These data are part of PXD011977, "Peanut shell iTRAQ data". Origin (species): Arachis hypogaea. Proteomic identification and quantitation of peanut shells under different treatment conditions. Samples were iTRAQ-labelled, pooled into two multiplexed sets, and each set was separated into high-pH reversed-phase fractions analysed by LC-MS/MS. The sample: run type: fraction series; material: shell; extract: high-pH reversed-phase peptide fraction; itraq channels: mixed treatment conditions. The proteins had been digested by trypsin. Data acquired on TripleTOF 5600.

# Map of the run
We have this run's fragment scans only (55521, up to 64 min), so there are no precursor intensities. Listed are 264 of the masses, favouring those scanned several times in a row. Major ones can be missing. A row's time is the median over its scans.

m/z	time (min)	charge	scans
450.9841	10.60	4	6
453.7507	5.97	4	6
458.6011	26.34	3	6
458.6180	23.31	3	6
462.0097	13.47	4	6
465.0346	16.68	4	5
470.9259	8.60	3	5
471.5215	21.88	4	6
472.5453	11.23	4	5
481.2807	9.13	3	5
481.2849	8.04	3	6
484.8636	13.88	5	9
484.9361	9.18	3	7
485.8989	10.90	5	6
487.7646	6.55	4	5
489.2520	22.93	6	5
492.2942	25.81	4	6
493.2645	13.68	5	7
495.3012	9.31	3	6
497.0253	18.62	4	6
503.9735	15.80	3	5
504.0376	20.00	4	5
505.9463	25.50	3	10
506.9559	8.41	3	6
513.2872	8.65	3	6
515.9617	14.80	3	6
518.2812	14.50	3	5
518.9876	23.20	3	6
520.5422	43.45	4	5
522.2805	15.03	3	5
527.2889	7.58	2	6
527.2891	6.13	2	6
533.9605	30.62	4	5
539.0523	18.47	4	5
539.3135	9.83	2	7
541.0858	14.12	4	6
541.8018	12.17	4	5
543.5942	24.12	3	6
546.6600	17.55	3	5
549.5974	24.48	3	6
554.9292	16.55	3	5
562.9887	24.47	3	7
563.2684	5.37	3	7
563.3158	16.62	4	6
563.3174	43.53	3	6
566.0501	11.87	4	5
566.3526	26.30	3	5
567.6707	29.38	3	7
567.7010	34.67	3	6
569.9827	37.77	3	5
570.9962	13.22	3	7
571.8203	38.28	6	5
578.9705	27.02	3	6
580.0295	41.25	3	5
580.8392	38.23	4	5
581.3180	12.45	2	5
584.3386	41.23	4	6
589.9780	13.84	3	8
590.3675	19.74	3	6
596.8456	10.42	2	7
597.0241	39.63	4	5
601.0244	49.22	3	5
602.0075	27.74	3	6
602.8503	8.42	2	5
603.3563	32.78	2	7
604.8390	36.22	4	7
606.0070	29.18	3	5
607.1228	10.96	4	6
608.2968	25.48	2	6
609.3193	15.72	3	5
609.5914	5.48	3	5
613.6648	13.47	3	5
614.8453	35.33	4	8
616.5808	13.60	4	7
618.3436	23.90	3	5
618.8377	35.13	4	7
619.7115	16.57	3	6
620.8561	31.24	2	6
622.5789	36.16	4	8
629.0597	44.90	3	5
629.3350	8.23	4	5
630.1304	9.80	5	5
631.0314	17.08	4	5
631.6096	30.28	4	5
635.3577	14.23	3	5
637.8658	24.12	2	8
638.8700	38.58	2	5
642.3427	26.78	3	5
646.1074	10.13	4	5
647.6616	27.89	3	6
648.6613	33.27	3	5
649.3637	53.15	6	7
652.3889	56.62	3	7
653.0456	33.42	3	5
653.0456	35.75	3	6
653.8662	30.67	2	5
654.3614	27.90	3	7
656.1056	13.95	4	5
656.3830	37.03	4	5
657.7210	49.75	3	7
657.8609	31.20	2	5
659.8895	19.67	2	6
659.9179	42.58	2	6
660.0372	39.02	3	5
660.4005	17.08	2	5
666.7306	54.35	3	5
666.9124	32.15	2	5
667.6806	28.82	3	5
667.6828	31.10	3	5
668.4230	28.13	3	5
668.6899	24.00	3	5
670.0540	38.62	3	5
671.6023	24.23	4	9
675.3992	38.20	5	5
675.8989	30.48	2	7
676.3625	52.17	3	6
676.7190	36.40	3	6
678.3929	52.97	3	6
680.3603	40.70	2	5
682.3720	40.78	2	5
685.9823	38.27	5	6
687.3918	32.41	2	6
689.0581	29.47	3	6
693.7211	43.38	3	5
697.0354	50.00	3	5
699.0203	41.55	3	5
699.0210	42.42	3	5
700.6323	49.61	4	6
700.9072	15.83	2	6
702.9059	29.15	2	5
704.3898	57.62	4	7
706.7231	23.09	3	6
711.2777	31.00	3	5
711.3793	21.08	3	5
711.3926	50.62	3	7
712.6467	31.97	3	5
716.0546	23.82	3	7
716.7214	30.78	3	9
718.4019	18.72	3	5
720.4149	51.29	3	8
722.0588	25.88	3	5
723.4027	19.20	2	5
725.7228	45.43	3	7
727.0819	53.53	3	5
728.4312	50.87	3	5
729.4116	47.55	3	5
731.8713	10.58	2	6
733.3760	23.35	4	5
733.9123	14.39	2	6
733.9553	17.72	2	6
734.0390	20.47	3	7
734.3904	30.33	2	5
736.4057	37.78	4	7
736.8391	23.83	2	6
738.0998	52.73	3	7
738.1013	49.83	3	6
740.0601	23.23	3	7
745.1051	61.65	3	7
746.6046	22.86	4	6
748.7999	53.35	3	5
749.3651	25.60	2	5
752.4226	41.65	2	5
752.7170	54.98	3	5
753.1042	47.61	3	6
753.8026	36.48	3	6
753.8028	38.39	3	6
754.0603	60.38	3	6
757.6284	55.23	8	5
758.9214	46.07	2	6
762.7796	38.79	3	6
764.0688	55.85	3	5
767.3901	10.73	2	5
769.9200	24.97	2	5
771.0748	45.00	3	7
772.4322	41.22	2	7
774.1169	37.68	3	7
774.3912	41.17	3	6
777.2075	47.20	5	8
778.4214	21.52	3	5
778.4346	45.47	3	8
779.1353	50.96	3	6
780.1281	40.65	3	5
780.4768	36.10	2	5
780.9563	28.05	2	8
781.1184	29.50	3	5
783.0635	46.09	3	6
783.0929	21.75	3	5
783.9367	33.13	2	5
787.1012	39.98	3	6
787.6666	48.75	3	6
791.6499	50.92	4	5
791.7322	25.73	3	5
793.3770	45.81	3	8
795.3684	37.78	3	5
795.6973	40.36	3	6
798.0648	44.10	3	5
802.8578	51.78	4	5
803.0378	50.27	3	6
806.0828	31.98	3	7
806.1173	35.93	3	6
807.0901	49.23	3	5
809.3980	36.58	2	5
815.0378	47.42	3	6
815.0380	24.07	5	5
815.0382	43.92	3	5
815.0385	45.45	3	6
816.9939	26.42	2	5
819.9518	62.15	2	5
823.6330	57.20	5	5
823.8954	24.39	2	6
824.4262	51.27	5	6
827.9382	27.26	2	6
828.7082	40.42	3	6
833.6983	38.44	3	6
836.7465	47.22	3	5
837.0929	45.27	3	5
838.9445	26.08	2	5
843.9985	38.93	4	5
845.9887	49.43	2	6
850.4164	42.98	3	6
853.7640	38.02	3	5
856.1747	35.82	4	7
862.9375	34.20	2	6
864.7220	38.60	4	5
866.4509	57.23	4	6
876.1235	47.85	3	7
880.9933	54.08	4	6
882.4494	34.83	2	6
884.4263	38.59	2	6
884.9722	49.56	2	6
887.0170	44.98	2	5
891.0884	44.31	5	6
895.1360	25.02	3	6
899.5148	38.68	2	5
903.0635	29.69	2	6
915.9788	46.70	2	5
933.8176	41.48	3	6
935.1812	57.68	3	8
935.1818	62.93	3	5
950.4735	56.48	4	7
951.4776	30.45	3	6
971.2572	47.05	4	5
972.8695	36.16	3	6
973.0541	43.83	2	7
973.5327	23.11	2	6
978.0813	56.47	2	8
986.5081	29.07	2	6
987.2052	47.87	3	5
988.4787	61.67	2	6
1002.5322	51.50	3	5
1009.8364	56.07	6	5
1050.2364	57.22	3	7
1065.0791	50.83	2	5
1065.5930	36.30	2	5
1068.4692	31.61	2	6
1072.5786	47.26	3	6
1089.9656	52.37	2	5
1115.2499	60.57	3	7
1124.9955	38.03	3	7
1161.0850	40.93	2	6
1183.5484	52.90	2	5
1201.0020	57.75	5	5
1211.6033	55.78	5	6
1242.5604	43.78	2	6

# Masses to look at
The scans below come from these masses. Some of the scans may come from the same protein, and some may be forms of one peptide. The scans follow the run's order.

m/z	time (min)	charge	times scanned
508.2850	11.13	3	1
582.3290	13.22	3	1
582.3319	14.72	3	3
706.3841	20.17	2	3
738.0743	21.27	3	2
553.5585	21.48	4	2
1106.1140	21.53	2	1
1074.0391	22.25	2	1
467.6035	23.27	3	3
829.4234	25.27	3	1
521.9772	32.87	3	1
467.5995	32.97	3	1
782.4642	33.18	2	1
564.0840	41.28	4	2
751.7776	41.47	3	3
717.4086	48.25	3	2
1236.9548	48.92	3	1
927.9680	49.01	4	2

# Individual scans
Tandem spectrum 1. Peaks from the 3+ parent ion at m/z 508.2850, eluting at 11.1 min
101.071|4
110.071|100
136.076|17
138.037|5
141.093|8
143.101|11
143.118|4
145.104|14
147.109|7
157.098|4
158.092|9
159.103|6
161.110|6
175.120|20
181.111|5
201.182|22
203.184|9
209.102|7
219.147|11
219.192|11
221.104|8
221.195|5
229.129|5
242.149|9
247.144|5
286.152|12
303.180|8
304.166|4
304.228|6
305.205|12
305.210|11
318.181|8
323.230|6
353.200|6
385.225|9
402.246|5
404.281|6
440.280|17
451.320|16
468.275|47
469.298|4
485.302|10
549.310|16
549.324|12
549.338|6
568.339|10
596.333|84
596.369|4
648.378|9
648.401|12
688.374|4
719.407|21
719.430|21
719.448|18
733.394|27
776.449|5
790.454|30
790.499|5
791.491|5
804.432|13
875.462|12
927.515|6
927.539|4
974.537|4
Possible peptides:
#1 [+304.2054]-YQHAAVFVGAR: almost certain, 99%
Source protein: Serine/threonine-protein phosphatase (Ahy_A02g006024, A0A445E8Z0)
Annotated peaks:
- 175.120: y1
- 303.180: y3
- 402.246: y4
- 549.310: y5
- 648.378: y6
- 719.430: y7
- 790.454: y8
- 927.515: y9
- 468.275: b1
- 596.333: b2
- 733.394: b3
- 804.432: b4
- 875.462: b5
- 974.537: b6
- 158.092: y1-17
- 229.129: y2-17
- 286.152: y3-17
- 385.225: y4-17
- 440.280: a1
- 568.339: a2
- 157.098: VG internal
- 209.102: HA internal
- 219.147: VF-28 internal
- 242.149: AAV internal
- 247.144: VF internal
- 304.166: FVG internal
- 318.181: AVF internal
- 101.071: Q immonium
- 110.071: H immonium
- 136.076: Y immonium
- 305.210: whole tag

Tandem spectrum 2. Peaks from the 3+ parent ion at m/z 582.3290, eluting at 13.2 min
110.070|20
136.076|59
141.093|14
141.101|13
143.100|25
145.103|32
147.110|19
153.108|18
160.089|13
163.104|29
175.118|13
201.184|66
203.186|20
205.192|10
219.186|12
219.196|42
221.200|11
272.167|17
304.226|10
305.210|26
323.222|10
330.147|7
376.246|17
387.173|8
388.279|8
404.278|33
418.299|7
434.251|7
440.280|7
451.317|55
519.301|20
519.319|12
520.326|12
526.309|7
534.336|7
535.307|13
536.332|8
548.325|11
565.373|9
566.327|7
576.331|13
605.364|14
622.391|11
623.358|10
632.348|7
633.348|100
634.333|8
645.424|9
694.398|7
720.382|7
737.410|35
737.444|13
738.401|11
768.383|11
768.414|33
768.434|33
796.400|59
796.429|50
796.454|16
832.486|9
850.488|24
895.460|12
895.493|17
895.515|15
Possible peptides:
#1 [+304.2054]-VDGGYVLN[+0.9840]GNK[+304.2054]: about even, 60%
#2 [+304.2054]-VDGGYVLNGN[+0.9840]K[+304.2054]: less likely, 30%
Source protein: Isovaleryl-CoA dehydrogenase, mitochondrial (Ahy_B03g068491, A0A445A9V4)
Annotated peaks, assuming the first:
- 451.317: y1
- 622.391: y3
- 737.410: y4
- 850.488: y5
- 404.278: b1
- 519.301: b2
- 576.331: b3
- 633.348: b4
- 796.400: b5
- 895.493: b6
- 605.364: y3-17
- 720.382: y4-17
- 548.325: a3
- 768.414: a5
- 136.076: Y immonium
- 305.210: whole tag

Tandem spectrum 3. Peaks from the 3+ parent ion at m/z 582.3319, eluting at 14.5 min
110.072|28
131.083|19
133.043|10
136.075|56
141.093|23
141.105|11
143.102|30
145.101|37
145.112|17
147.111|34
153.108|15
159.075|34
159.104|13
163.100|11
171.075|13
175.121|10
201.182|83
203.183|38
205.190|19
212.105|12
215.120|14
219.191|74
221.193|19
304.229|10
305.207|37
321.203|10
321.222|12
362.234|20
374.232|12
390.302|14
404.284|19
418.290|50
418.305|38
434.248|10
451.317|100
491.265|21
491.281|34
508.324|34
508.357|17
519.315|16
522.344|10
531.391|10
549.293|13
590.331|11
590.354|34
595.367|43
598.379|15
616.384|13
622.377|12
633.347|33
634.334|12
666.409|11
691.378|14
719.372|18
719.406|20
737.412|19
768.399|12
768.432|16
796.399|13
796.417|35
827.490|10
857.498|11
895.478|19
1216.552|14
Possible peptides:
#1 [+304.2054]-VDGGYVLN[+0.9840]GNK[+304.2054]: highly likely, 85%
#2 something unlisted: less likely, 15%
Source protein: Isovaleryl-CoA dehydrogenase, mitochondrial (Ahy_B03g068491, A0A445A9V4)
Annotated peaks:
- 451.317: y1
- 622.377: y3
- 737.412: y4
- 404.284: b1
- 519.315: b2
- 633.347: b4
- 796.417: b5
- 895.478: b6
- 136.075: Y immonium

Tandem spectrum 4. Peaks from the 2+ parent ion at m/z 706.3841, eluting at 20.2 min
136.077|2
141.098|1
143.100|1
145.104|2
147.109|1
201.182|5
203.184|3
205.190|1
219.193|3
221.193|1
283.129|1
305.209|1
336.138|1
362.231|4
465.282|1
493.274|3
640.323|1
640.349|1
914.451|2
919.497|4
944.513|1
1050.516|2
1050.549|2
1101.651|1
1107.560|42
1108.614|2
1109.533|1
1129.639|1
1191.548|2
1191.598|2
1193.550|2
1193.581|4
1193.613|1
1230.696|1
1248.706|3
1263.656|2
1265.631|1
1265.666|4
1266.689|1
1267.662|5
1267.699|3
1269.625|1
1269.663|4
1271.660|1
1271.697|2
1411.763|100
Possible peptides: unassigned

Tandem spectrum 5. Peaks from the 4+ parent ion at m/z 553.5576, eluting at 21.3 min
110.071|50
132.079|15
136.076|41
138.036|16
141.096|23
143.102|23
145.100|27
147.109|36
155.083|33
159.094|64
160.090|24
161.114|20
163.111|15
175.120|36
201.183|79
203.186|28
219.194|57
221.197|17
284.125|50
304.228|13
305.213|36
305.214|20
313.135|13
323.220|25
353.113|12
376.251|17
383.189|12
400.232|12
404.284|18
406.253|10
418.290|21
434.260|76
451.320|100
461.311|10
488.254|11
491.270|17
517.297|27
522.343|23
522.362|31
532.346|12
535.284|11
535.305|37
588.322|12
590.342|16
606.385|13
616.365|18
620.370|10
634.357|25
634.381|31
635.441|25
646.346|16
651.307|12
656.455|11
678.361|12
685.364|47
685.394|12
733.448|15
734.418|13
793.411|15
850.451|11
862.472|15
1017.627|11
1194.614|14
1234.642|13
Possible peptides:
#1 [+304.2054]-ETVVESNMPGEVIAK[+304.2054]: almost certain, 99%
Source protein: Uncharacterized protein (Ahy_B04g071443, A0A444ZKQ4)
Annotated peaks:
- 451.320: y1
- 522.362: y2
- 635.441: y3
- 1017.627: y7
- 434.260: b1
- 535.305: b2
- 634.381: b3
- 733.448: b4
- 862.472: b5
- 1194.614: b8
- 517.297: b2-18
- 616.365: b3-18
- 406.253: a1
- 606.385: a3
- 284.125: PGE internal
- 305.214: whole tag

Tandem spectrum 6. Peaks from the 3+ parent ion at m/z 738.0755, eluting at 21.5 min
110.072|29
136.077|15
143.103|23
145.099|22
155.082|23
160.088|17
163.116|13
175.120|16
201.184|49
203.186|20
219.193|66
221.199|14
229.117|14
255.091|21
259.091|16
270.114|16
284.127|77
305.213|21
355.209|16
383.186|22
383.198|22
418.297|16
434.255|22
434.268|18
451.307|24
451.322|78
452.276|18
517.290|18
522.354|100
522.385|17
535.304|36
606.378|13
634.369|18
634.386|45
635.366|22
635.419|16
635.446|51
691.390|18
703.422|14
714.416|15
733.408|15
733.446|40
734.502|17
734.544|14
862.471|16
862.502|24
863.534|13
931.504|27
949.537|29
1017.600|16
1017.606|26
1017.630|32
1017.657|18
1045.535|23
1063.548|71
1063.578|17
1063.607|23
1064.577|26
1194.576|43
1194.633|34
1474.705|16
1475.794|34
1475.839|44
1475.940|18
Possible peptides:
#1 [+304.2054]-ETVVESNMPGEVIAK[+304.2054] at M+1: almost certain, 99%
Source protein: Uncharacterized protein (Ahy_B04g071443, A0A444ZKQ4)
Annotated peaks:
- 451.322: y1
- 522.354: y2
- 635.446: y3
- 734.502: y4
- 863.534: y5
- 1017.630: y7
- 434.255: b1
- 535.304: b2
- 634.369: b3
- 733.446: b4
- 862.471: b5
- 1063.548: b7
- 1194.576: b8
- 452.276: y6-17^2
- 517.290: b2-18
- 931.504: b6-18
- 1045.535: b7-18
- 606.378: a3
- 305.213: whole tag
- 635.366: b3+i

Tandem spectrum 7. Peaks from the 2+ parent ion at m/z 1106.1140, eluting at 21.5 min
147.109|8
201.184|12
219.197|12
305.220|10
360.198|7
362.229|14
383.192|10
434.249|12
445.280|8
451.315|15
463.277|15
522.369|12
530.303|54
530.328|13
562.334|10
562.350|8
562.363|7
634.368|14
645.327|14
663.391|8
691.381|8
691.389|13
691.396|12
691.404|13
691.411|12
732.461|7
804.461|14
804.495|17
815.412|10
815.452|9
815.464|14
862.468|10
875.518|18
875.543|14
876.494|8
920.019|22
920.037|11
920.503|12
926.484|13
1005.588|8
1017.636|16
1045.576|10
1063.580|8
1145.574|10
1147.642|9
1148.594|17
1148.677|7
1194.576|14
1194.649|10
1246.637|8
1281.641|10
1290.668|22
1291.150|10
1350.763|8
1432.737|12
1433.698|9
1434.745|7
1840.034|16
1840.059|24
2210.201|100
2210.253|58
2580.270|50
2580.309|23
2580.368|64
Same neutral mass as scan 5, at another charge and at about the same time. The peaks in common include scan 5's b1, b3, b5, y1 and y7.
Possible peptides:
#1 [+304.2054]-ETVVESNMPGEVIAK[+304.2054]: highly likely, 90%
Source protein: Uncharacterized protein (Ahy_B04g071443, A0A444ZKQ4)
Annotated peaks:
- 451.315: y1
- 1017.636: y7
- 1148.677: y8
- 434.249: b1
- 634.368: b3
- 862.468: b5
- 1194.576: b8

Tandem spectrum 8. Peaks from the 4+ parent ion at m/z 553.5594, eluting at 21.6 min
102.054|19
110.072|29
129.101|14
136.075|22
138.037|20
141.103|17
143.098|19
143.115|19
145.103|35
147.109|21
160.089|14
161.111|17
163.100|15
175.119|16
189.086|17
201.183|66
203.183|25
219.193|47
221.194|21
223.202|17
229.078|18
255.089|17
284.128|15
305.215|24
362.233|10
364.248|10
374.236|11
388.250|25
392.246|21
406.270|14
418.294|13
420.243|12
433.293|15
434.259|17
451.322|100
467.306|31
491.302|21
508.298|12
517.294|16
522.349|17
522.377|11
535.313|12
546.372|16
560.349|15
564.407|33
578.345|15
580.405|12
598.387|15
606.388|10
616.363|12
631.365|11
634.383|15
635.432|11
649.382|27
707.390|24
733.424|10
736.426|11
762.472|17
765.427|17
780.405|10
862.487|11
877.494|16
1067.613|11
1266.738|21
The same neutral mass as scan 7, at another charge and at about the same time. The peaks in common include that scan's b1, b3, b5 and y1.
Possible peptides:
#1 [+304.2054]-ETVVESNMPGEVIAK[+304.2054]: almost certain, 99%
Source protein: Uncharacterized protein (Ahy_B04g071443, A0A444ZKQ4)
Annotated peaks:
- 451.322: y1
- 522.349: y2
- 635.432: y3
- 434.259: b1
- 535.313: b2
- 634.383: b3
- 862.487: b5
- 517.294: b2-18
- 616.363: b3-18
- 406.270: a1
- 606.388: a3
- 102.054: E immonium
- 305.215: whole tag

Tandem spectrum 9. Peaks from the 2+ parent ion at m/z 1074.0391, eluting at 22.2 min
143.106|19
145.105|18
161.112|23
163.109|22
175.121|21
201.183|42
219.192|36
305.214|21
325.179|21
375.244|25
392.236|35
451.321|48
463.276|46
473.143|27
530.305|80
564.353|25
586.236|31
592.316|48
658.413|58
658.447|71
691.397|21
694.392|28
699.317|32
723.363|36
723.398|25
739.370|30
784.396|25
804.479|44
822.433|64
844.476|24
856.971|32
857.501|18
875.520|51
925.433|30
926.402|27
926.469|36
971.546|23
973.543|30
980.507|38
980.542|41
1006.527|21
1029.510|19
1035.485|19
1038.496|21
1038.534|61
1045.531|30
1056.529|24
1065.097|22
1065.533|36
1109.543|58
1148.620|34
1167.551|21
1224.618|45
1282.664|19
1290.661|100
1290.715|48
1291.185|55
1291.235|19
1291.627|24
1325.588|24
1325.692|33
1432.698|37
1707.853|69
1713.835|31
Possible peptides:
#1 [+304.2054]-SAEMVTDEGAIYVTSNR: almost certain, 99%
Source protein: Photosynthesis system II assembly factor Ycf48/Hcf136-like domain-containing protein (Ahy_B03g067815, A0A445A7Z3)
Annotated peaks:
- 175.121: y1
- 739.370: y6
- 980.507: y9
- 1109.543: y10
- 392.236: b1
- 463.276: b2
- 592.316: b3
- 723.363: b4
- 822.433: b5
- 1038.496: b7
- 1167.551: b8
- 1065.533: parent-17^2

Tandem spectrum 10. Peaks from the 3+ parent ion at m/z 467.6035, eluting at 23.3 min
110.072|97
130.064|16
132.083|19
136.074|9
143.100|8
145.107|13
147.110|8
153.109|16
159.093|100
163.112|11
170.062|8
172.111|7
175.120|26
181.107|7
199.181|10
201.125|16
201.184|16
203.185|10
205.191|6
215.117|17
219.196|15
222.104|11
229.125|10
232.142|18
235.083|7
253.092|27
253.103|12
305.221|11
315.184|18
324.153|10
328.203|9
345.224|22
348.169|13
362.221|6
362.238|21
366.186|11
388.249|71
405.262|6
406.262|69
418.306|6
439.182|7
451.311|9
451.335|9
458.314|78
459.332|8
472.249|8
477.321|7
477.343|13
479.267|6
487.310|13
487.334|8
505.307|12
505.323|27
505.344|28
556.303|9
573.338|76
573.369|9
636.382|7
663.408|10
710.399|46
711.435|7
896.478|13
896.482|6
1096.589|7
Possible peptides:
#1 [+304.2054]-TVWHDLIGR: almost certain, 99%
Source protein: Uncharacterized protein (Ahy_B04g071443, A0A444ZKQ4)
Annotated peaks:
- 175.120: y1
- 232.142: y2
- 345.224: y3
- 458.314: y4
- 573.338: y5
- 710.399: y6
- 896.478: y7
- 406.262: b1
- 505.323: b2
- 472.249: b5^2
- 215.117: y2-17
- 328.203: y3-17
- 556.303: y5-17
- 487.310: b2-18
- 477.343: a2
- 663.408: a3
- 479.267: HDLI internal
- 110.072: H immonium
- 159.093: W immonium

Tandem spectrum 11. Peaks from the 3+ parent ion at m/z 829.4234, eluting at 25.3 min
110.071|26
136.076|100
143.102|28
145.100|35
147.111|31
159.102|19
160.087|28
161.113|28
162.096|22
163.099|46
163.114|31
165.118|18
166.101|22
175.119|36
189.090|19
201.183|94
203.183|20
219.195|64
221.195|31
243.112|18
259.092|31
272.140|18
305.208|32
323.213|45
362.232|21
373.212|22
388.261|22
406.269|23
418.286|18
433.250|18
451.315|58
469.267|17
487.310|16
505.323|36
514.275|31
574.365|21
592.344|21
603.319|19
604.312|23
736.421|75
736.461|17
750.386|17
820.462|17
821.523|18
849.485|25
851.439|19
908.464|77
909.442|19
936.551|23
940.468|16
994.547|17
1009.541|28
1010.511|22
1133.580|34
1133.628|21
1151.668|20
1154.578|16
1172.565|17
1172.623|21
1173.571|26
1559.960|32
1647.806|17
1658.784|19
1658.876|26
Possible peptides:
#1 [+304.2054]-TVSSGISGASYYTGTFNTVNR: highly likely, 90%
Source protein: Photosynthesis system II assembly factor Ycf48/Hcf136-like domain-containing protein (Ahy_B03g067815, A0A445A7Z3)
Annotated peaks:
- 175.119: y1
- 603.319: y5
- 750.386: y6
- 851.439: y7
- 908.464: y8
- 1172.565: y10
- 505.323: b2
- 736.421: b5
- 849.485: b6
- 272.140: y2-17
- 1154.578: y10-18
- 487.310: b2-18
- 1133.628: b10-18
- 136.076: Y immonium

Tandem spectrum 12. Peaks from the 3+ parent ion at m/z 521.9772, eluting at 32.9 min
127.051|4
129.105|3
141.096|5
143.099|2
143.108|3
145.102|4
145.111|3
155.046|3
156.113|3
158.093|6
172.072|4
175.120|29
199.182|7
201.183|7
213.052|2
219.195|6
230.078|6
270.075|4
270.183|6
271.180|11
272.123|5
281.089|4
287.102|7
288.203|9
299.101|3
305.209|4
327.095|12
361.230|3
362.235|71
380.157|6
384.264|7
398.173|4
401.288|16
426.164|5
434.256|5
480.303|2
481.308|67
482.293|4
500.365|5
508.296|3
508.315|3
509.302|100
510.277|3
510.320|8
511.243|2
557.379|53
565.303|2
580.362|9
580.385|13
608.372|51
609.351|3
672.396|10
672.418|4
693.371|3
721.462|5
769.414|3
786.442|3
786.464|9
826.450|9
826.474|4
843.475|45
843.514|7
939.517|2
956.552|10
Possible peptides:
#1 [+304.2054]-GFVLGNDGVLLR: almost certain, 99%
Source protein: Photosynthesis system II assembly factor Ycf48/Hcf136-like domain-containing protein (Ahy_B03g067815, A0A445A7Z3)
Annotated peaks:
- 175.120: y1
- 288.203: y2
- 401.288: y3
- 500.365: y4
- 557.379: y5
- 672.396: y6
- 786.442: y7
- 843.475: y8
- 956.552: y9
- 362.235: b1
- 509.302: b2
- 608.372: b3
- 721.462: b4
- 158.093: y1-17
- 271.180: y2-17
- 384.264: y3-17
- 769.414: y7-17
- 826.450: y8-17
- 939.517: y9-17
- 481.308: a2
- 580.385: a3
- 172.072: GN internal
- 230.078: ND internal
- 270.183: VLG internal
- 272.123: DGV internal

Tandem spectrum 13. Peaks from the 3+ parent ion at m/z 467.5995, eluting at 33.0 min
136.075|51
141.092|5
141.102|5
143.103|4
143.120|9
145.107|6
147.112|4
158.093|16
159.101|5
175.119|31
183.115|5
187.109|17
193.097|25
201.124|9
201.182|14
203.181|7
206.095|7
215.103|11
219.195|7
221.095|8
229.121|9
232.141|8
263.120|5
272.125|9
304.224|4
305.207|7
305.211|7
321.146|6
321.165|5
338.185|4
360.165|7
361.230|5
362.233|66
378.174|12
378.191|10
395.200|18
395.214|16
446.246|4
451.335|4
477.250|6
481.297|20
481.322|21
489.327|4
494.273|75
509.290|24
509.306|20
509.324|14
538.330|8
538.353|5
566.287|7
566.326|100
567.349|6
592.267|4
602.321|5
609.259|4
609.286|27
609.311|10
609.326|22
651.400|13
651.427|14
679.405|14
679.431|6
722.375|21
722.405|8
Possible peptides:
#1 [+304.2054]-GFGILDVGYR: almost certain, 99%
Source protein: Photosynthesis system II assembly factor Ycf48/Hcf136-like domain-containing protein (Ahy_B03g067815, A0A445A7Z3)
Annotated peaks:
- 175.119: y1
- 338.185: y2
- 395.200: y3
- 494.273: y4
- 609.311: y5
- 722.375: y6
- 362.233: b1
- 509.306: b2
- 566.326: b3
- 679.405: b4
- 158.093: y1-17
- 378.174: y3-17
- 477.250: y4-17
- 592.267: y5-17
- 538.330: a3
- 187.109: DV-28 internal
- 201.124: LD-28 internal
- 215.103: DV internal
- 229.121: LD internal
- 272.125: DVG internal
- 136.075: Y immonium
- 305.211: whole tag

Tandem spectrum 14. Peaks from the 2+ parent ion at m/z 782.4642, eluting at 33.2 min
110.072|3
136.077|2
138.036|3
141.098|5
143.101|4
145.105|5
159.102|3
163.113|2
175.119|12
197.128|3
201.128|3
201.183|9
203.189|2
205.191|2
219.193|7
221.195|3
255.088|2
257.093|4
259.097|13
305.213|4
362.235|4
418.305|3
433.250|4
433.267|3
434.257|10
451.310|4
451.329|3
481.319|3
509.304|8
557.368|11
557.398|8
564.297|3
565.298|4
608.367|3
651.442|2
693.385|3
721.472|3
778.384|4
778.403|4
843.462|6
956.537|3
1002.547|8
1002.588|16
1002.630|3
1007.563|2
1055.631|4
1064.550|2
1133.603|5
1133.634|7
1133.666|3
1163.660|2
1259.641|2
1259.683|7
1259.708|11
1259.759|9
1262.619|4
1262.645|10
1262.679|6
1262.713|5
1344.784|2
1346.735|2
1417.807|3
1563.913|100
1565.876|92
Same neutral mass as scan 12, at another charge and at about the same time. Recurring here: that scan's b1, b2, b3, y1, y5, y8 and y9.
Possible peptides:
#1 [+304.2054]-GFVLGNDGVLLR: highly likely, 90%
Source protein: Photosynthesis system II assembly factor Ycf48/Hcf136-like domain-containing protein (Ahy_B03g067815, A0A445A7Z3)
Annotated peaks:
- 175.119: y1
- 557.368: y5
- 843.462: y8
- 956.537: y9
- 1055.631: y10
- 362.235: b1
- 509.304: b2
- 608.367: b3
- 1007.563: b7
- 1064.550: b8
- 1259.683: b10-17
- 1563.913: parent
- 305.213: whole tag

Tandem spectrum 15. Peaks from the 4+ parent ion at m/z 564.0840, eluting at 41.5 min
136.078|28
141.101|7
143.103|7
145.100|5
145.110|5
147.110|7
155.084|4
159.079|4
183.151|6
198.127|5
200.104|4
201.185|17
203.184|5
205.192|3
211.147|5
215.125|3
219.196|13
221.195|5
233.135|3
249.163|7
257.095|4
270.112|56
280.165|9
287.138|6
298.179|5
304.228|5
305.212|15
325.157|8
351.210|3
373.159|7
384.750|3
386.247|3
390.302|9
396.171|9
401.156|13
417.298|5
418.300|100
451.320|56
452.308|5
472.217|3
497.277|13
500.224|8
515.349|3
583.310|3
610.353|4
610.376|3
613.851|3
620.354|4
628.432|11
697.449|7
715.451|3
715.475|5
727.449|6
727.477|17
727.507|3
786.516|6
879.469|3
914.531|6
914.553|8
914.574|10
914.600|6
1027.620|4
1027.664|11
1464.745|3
Possible peptides:
#1 [+304.2054]-IPLSAQLPGDMVYIK[+304.2054]: almost certain, 99%
Source protein: Photosynthesis system II assembly factor Ycf48/Hcf136-like domain-containing protein (Ahy_B03g067815, A0A445A7Z3)
Annotated peaks:
- 451.320: y1
- 727.477: y3
- 613.851: y8^2
- 418.300: b1
- 515.349: b2
- 628.432: b3
- 715.475: b4
- 786.516: b5
- 914.553: b6
- 1027.664: b7
- 697.449: b4-18
- 390.302: a1
- 155.084: PG internal
- 159.079: SA internal
- 183.151: PL-28 internal
- 200.104: AQ internal
- 211.147: PL internal
- 270.112: PGD internal
- 287.138: SAQ internal
- 298.179: PLS internal
- 497.277: PLSAQ internal
- 500.224: PGDMV internal
- 136.078: Y immonium

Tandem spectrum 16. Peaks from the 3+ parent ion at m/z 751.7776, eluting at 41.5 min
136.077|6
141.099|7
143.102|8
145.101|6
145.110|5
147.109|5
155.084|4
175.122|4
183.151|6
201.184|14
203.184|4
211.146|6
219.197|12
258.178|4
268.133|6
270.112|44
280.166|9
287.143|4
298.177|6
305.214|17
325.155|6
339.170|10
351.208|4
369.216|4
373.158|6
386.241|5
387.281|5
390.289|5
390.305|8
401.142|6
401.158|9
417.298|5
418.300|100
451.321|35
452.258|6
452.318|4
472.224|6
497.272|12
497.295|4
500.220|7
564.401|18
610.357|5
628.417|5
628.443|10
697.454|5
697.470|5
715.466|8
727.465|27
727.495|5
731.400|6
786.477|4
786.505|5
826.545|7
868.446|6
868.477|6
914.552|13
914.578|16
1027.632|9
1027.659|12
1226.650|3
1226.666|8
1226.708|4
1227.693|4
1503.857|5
Same neutral mass as scan 15, in a different charge state and at about the same time. Shared peaks include that scan's b1, b3, b4, b5, b6, y1 and y3.
Possible peptides:
#1 [+304.2054]-IPLSAQLPGDMVYIK[+304.2054]: almost certain, 99%
Source protein: Photosynthesis system II assembly factor Ycf48/Hcf136-like domain-containing protein (Ahy_B03g067815, A0A445A7Z3)
Annotated peaks:
- 451.321: y1
- 564.401: y2
- 727.465: y3
- 826.545: y4
- 1226.666: y8
- 418.300: b1
- 628.443: b3
- 715.466: b4
- 786.505: b5
- 914.552: b6
- 1027.632: b7
- 697.454: b4-18
- 390.305: a1
- 183.151: PL-28 internal
- 211.146: PL internal
- 280.166: PLS-18 internal
- 298.177: PLS internal
- 369.216: PLSA internal
- 497.272: PLSAQ internal
- 500.220: PGDMV internal
- 610.357: PLSAQL internal
- 136.077: Y immonium
- 305.214: whole tag

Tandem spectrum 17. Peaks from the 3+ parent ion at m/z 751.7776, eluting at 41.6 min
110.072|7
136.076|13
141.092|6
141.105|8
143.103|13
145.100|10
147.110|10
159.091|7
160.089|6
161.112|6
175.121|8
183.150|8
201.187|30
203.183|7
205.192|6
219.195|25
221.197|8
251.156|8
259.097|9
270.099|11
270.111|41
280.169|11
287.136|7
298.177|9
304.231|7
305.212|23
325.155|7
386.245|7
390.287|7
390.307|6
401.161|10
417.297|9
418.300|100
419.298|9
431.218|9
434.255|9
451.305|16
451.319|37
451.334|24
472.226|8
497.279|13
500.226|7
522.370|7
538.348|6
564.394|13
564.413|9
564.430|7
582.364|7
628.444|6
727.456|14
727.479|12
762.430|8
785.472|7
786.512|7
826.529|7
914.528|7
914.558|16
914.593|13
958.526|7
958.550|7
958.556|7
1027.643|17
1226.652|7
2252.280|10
The same precursor as scan 16 and at about the same time. The peaks in common include that scan's b5, b6, b7, y1, y2, y3, y4 and y8.
Possible peptides:
#1 [+304.2054]-IPLSAQLPGDMVYIK[+304.2054]: almost certain, 99%
Source protein: Photosynthesis system II assembly factor Ycf48/Hcf136-like domain-containing protein (Ahy_B03g067815, A0A445A7Z3)
Annotated peaks:
- 451.319: y1
- 564.394: y2
- 727.456: y3
- 826.529: y4
- 1226.652: y8
- 418.300: b1
- 628.444: b3
- 786.512: b5
- 914.558: b6
- 1027.643: b7
- 390.307: a1
- 287.136: SAQ internal
- 298.177: PLS internal
- 136.076: Y immonium
- 305.212: whole tag

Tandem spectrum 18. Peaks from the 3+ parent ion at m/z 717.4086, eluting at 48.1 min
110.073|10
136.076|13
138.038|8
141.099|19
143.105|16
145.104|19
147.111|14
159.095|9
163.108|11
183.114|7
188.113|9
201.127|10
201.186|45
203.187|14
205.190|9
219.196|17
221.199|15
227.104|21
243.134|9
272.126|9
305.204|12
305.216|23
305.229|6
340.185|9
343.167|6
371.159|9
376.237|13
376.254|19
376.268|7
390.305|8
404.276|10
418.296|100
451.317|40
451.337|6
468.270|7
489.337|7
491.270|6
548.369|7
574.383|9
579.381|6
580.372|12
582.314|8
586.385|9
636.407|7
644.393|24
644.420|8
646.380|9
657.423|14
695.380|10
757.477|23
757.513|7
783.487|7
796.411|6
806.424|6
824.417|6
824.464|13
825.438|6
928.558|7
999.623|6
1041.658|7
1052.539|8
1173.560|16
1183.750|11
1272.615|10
Possible peptides:
#1 [+304.2054]-IPEILEVDIEDEK[+304.2054]: almost certain, 99%
Source protein: NIF system FeS cluster assembly NifU C-terminal domain-containing protein (Ahy_A06g028673, A0A445CRH3)
Annotated peaks:
- 451.317: y1
- 695.380: y3
- 824.417: y4
- 1052.539: y6
- 418.296: b1
- 644.393: b3
- 757.477: b4
- 806.424: y4-18
- 390.305: a1
- 340.185: PEI internal
- 582.314: PEILE internal

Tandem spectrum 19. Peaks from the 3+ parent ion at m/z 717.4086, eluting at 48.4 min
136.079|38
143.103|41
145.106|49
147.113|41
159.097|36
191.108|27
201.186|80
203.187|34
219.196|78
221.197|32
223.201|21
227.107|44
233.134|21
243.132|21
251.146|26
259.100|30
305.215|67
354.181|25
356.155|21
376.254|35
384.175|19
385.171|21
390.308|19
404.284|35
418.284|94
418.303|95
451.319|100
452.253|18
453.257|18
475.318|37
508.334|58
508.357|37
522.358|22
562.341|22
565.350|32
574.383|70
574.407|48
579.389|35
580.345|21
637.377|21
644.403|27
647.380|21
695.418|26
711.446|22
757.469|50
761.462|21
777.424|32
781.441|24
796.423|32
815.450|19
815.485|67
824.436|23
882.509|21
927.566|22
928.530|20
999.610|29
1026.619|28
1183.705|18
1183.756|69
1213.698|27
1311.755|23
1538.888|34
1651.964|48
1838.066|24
Same precursor as scan 18 and at about the same time. Shared peaks include that scan's b1, b3, b4, y1 and y4.
Possible peptides:
#1 [+304.2054]-IPEILEVDIEDEK[+304.2054]: almost certain, 99%
Source protein: NIF system FeS cluster assembly NifU C-terminal domain-containing protein (Ahy_A06g028673, A0A445CRH3)
Annotated peaks:
- 451.319: y1
- 824.436: y4
- 418.303: b1
- 644.403: b3
- 757.469: b4
- 999.610: b6
- 1213.698: b8
- 562.341: y2-18
- 390.308: a1
- 305.215: whole tag

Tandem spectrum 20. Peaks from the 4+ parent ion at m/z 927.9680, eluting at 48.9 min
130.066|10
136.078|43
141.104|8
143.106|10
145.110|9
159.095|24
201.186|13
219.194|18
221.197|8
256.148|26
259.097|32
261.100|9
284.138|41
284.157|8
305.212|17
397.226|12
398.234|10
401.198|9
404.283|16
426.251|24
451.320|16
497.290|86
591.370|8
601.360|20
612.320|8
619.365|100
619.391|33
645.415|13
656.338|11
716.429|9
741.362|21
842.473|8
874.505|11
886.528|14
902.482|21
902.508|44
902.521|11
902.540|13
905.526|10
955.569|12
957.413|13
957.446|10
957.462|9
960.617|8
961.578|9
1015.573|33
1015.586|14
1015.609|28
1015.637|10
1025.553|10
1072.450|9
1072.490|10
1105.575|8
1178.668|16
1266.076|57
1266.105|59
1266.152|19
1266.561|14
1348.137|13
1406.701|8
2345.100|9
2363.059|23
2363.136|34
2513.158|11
Possible peptides:
#1 [+42.0106]-GSK[+304.2054]PWLYPAPTYRPLETFWDTDEDAPGPR: highly likely, 90%
Source protein: Serine/threonine-protein phosphatase (Ahy_A02g006024, A0A445E8Z0)
Annotated peaks:
- 426.251: y4
- 497.290: y5
- 612.320: y6
- 741.362: y7
- 957.413: y9
- 1072.450: y10
- 2363.059: y20
- 1266.105: y22^2
- 619.365: b3
- 716.429: b4
- 902.508: b5
- 1015.586: b6
- 1178.668: b7
- 2345.100: y20-18
- 2513.158: y22-18
- 601.360: b3-18
- 591.370: a3
- 397.226: PWL internal
- 136.078: Y immonium
- 159.095: W immonium

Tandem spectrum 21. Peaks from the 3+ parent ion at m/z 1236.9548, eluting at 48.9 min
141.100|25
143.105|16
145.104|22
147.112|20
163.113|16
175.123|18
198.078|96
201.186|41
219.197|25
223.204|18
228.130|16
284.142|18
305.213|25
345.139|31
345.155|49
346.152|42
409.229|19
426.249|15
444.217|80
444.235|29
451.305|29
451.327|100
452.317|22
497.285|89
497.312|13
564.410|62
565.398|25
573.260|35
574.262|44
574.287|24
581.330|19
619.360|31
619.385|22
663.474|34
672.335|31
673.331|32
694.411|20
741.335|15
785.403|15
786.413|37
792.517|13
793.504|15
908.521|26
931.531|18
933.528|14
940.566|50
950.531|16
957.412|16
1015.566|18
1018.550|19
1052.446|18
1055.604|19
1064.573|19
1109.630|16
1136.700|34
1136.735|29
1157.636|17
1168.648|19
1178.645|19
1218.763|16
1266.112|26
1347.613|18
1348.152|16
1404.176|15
The same neutral mass as scan 20, at another charge and at about the same time. Shared peaks include scan 20's b3, b7, y4, y5, y9 and y22^2.
Possible peptides:
#1 [+42.0106]-GSK[+304.2054]PWLYPAPTYRPLETFWDTDEDAPGPR: highly likely, 90%
Source protein: Serine/threonine-protein phosphatase (Ahy_A02g006024, A0A445E8Z0)
Annotated peaks:
- 426.249: y4
- 497.285: y5
- 957.412: y9
- 1266.112: y22^2
- 1347.613: y23^2
- 1404.176: y24^2
- 619.360: b3
- 1178.645: b7
- 305.213: whole tag

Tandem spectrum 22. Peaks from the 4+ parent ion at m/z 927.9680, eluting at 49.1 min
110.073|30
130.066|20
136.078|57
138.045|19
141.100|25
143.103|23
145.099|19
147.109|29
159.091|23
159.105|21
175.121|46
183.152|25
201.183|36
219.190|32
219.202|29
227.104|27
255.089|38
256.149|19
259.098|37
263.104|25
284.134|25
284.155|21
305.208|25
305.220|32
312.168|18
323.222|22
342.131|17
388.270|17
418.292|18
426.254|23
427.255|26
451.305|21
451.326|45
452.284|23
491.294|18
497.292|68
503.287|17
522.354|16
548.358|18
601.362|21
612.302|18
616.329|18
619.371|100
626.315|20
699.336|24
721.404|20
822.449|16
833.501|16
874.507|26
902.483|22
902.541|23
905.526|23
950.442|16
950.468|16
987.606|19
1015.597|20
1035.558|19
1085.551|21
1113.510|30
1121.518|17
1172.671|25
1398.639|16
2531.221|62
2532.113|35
Same precursor as scan 20 and at about the same time. Shared peaks include scan 20's b3, b6, y4 and y5.
Possible peptides:
#1 [+42.0106]-GSK[+304.2054]PWLYPAPTYRPLETFWDTDEDAPGPR: highly likely, 90%
Source protein: Serine/threonine-protein phosphatase (Ahy_A02g006024, A0A445E8Z0)
Annotated peaks:
- 175.121: y1
- 426.254: y4
- 497.292: y5
- 612.302: y6
- 2531.221: y22
- 619.371: b3
- 1015.597: b6
- 312.168: y3-17
- 601.362: b3-18
- 987.606: a6
- 136.078: Y immonium
- 159.091: W immonium

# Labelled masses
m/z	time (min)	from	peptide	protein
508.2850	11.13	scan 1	[+304.2054]-YQHAAVFVGAR	Serine/threonine-protein phosphatase (A0A445E8Z0)
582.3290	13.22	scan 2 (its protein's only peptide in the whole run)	[+304.2054]-VDGGYVLN[+0.9840]GNK[+304.2054] (uncertain)	Isovaleryl-CoA dehydrogenase, mitochondrial (A0A445A9V4) (rests on one peptide)
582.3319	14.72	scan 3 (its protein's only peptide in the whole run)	[+304.2054]-VDGGYVLN[+0.9840]GNK[+304.2054]	Isovaleryl-CoA dehydrogenase, mitochondrial (A0A445A9V4) (rests on one peptide)
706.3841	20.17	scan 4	unassigned	-
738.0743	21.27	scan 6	[+304.2054]-ETVVESNMPGEVIAK[+304.2054] at M+1	Uncharacterized protein (A0A444ZKQ4)
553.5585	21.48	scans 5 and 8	[+304.2054]-ETVVESNMPGEVIAK[+304.2054]	Uncharacterized protein (A0A444ZKQ4)
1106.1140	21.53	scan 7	[+304.2054]-ETVVESNMPGEVIAK[+304.2054]	Uncharacterized protein (A0A444ZKQ4)
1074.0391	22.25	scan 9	[+304.2054]-SAEMVTDEGAIYVTSNR	Photosynthesis system II assembly factor Ycf48/Hcf136-like domain-containing protein (A0A445A7Z3)
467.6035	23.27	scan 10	[+304.2054]-TVWHDLIGR	Uncharacterized protein (A0A444ZKQ4)
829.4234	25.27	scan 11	[+304.2054]-TVSSGISGASYYTGTFNTVNR	Photosynthesis system II assembly factor Ycf48/Hcf136-like domain-containing protein (A0A445A7Z3)
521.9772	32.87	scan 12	[+304.2054]-GFVLGNDGVLLR	Photosynthesis system II assembly factor Ycf48/Hcf136-like domain-containing protein (A0A445A7Z3)
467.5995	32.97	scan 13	[+304.2054]-GFGILDVGYR	Photosynthesis system II assembly factor Ycf48/Hcf136-like domain-containing protein (A0A445A7Z3)
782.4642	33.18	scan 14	[+304.2054]-GFVLGNDGVLLR	Photosynthesis system II assembly factor Ycf48/Hcf136-like domain-containing protein (A0A445A7Z3)
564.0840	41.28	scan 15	[+304.2054]-IPLSAQLPGDMVYIK[+304.2054]	Photosynthesis system II assembly factor Ycf48/Hcf136-like domain-containing protein (A0A445A7Z3)
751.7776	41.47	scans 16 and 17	[+304.2054]-IPLSAQLPGDMVYIK[+304.2054]	Photosynthesis system II assembly factor Ycf48/Hcf136-like domain-containing protein (A0A445A7Z3)
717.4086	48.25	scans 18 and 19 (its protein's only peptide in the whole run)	[+304.2054]-IPEILEVDIEDEK[+304.2054]	NIF system FeS cluster assembly NifU C-terminal domain-containing protein (A0A445CRH3) (rests on one peptide)
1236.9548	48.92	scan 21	[+42.0106]-GSK[+304.2054]PWLYPAPTYRPLETFWDTDEDAPGPR	Serine/threonine-protein phosphatase (A0A445E8Z0)
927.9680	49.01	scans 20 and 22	[+42.0106]-GSK[+304.2054]PWLYPAPTYRPLETFWDTDEDAPGPR	Serine/threonine-protein phosphatase (A0A445E8Z0)

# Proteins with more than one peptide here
- Scans 1, 20, 21 and 22: 2 peptides of Serine/threonine-protein phosphatase (Ahy_A02g006024, A0A445E8Z0). These scans cover residues 2-30 and 259-269 of its 886 residues.
- Scans 5, 6, 7, 8 and 10: 2 peptides of Uncharacterized protein (Ahy_B04g071443, A0A444ZKQ4). These scans cover residues 55-63 and 215-229 of its 231 residues.
- Scans 9, 11, 12, 13, 14, 15, 16 and 17: 5 peptides of Photosynthesis system II assembly factor Ycf48/Hcf136-like domain-containing protein (Ahy_B03g067815, A0A445A7Z3). These scans cover residues 192-206, 212-228, 247-267, 345-354 and 402-413 of its 416 residues.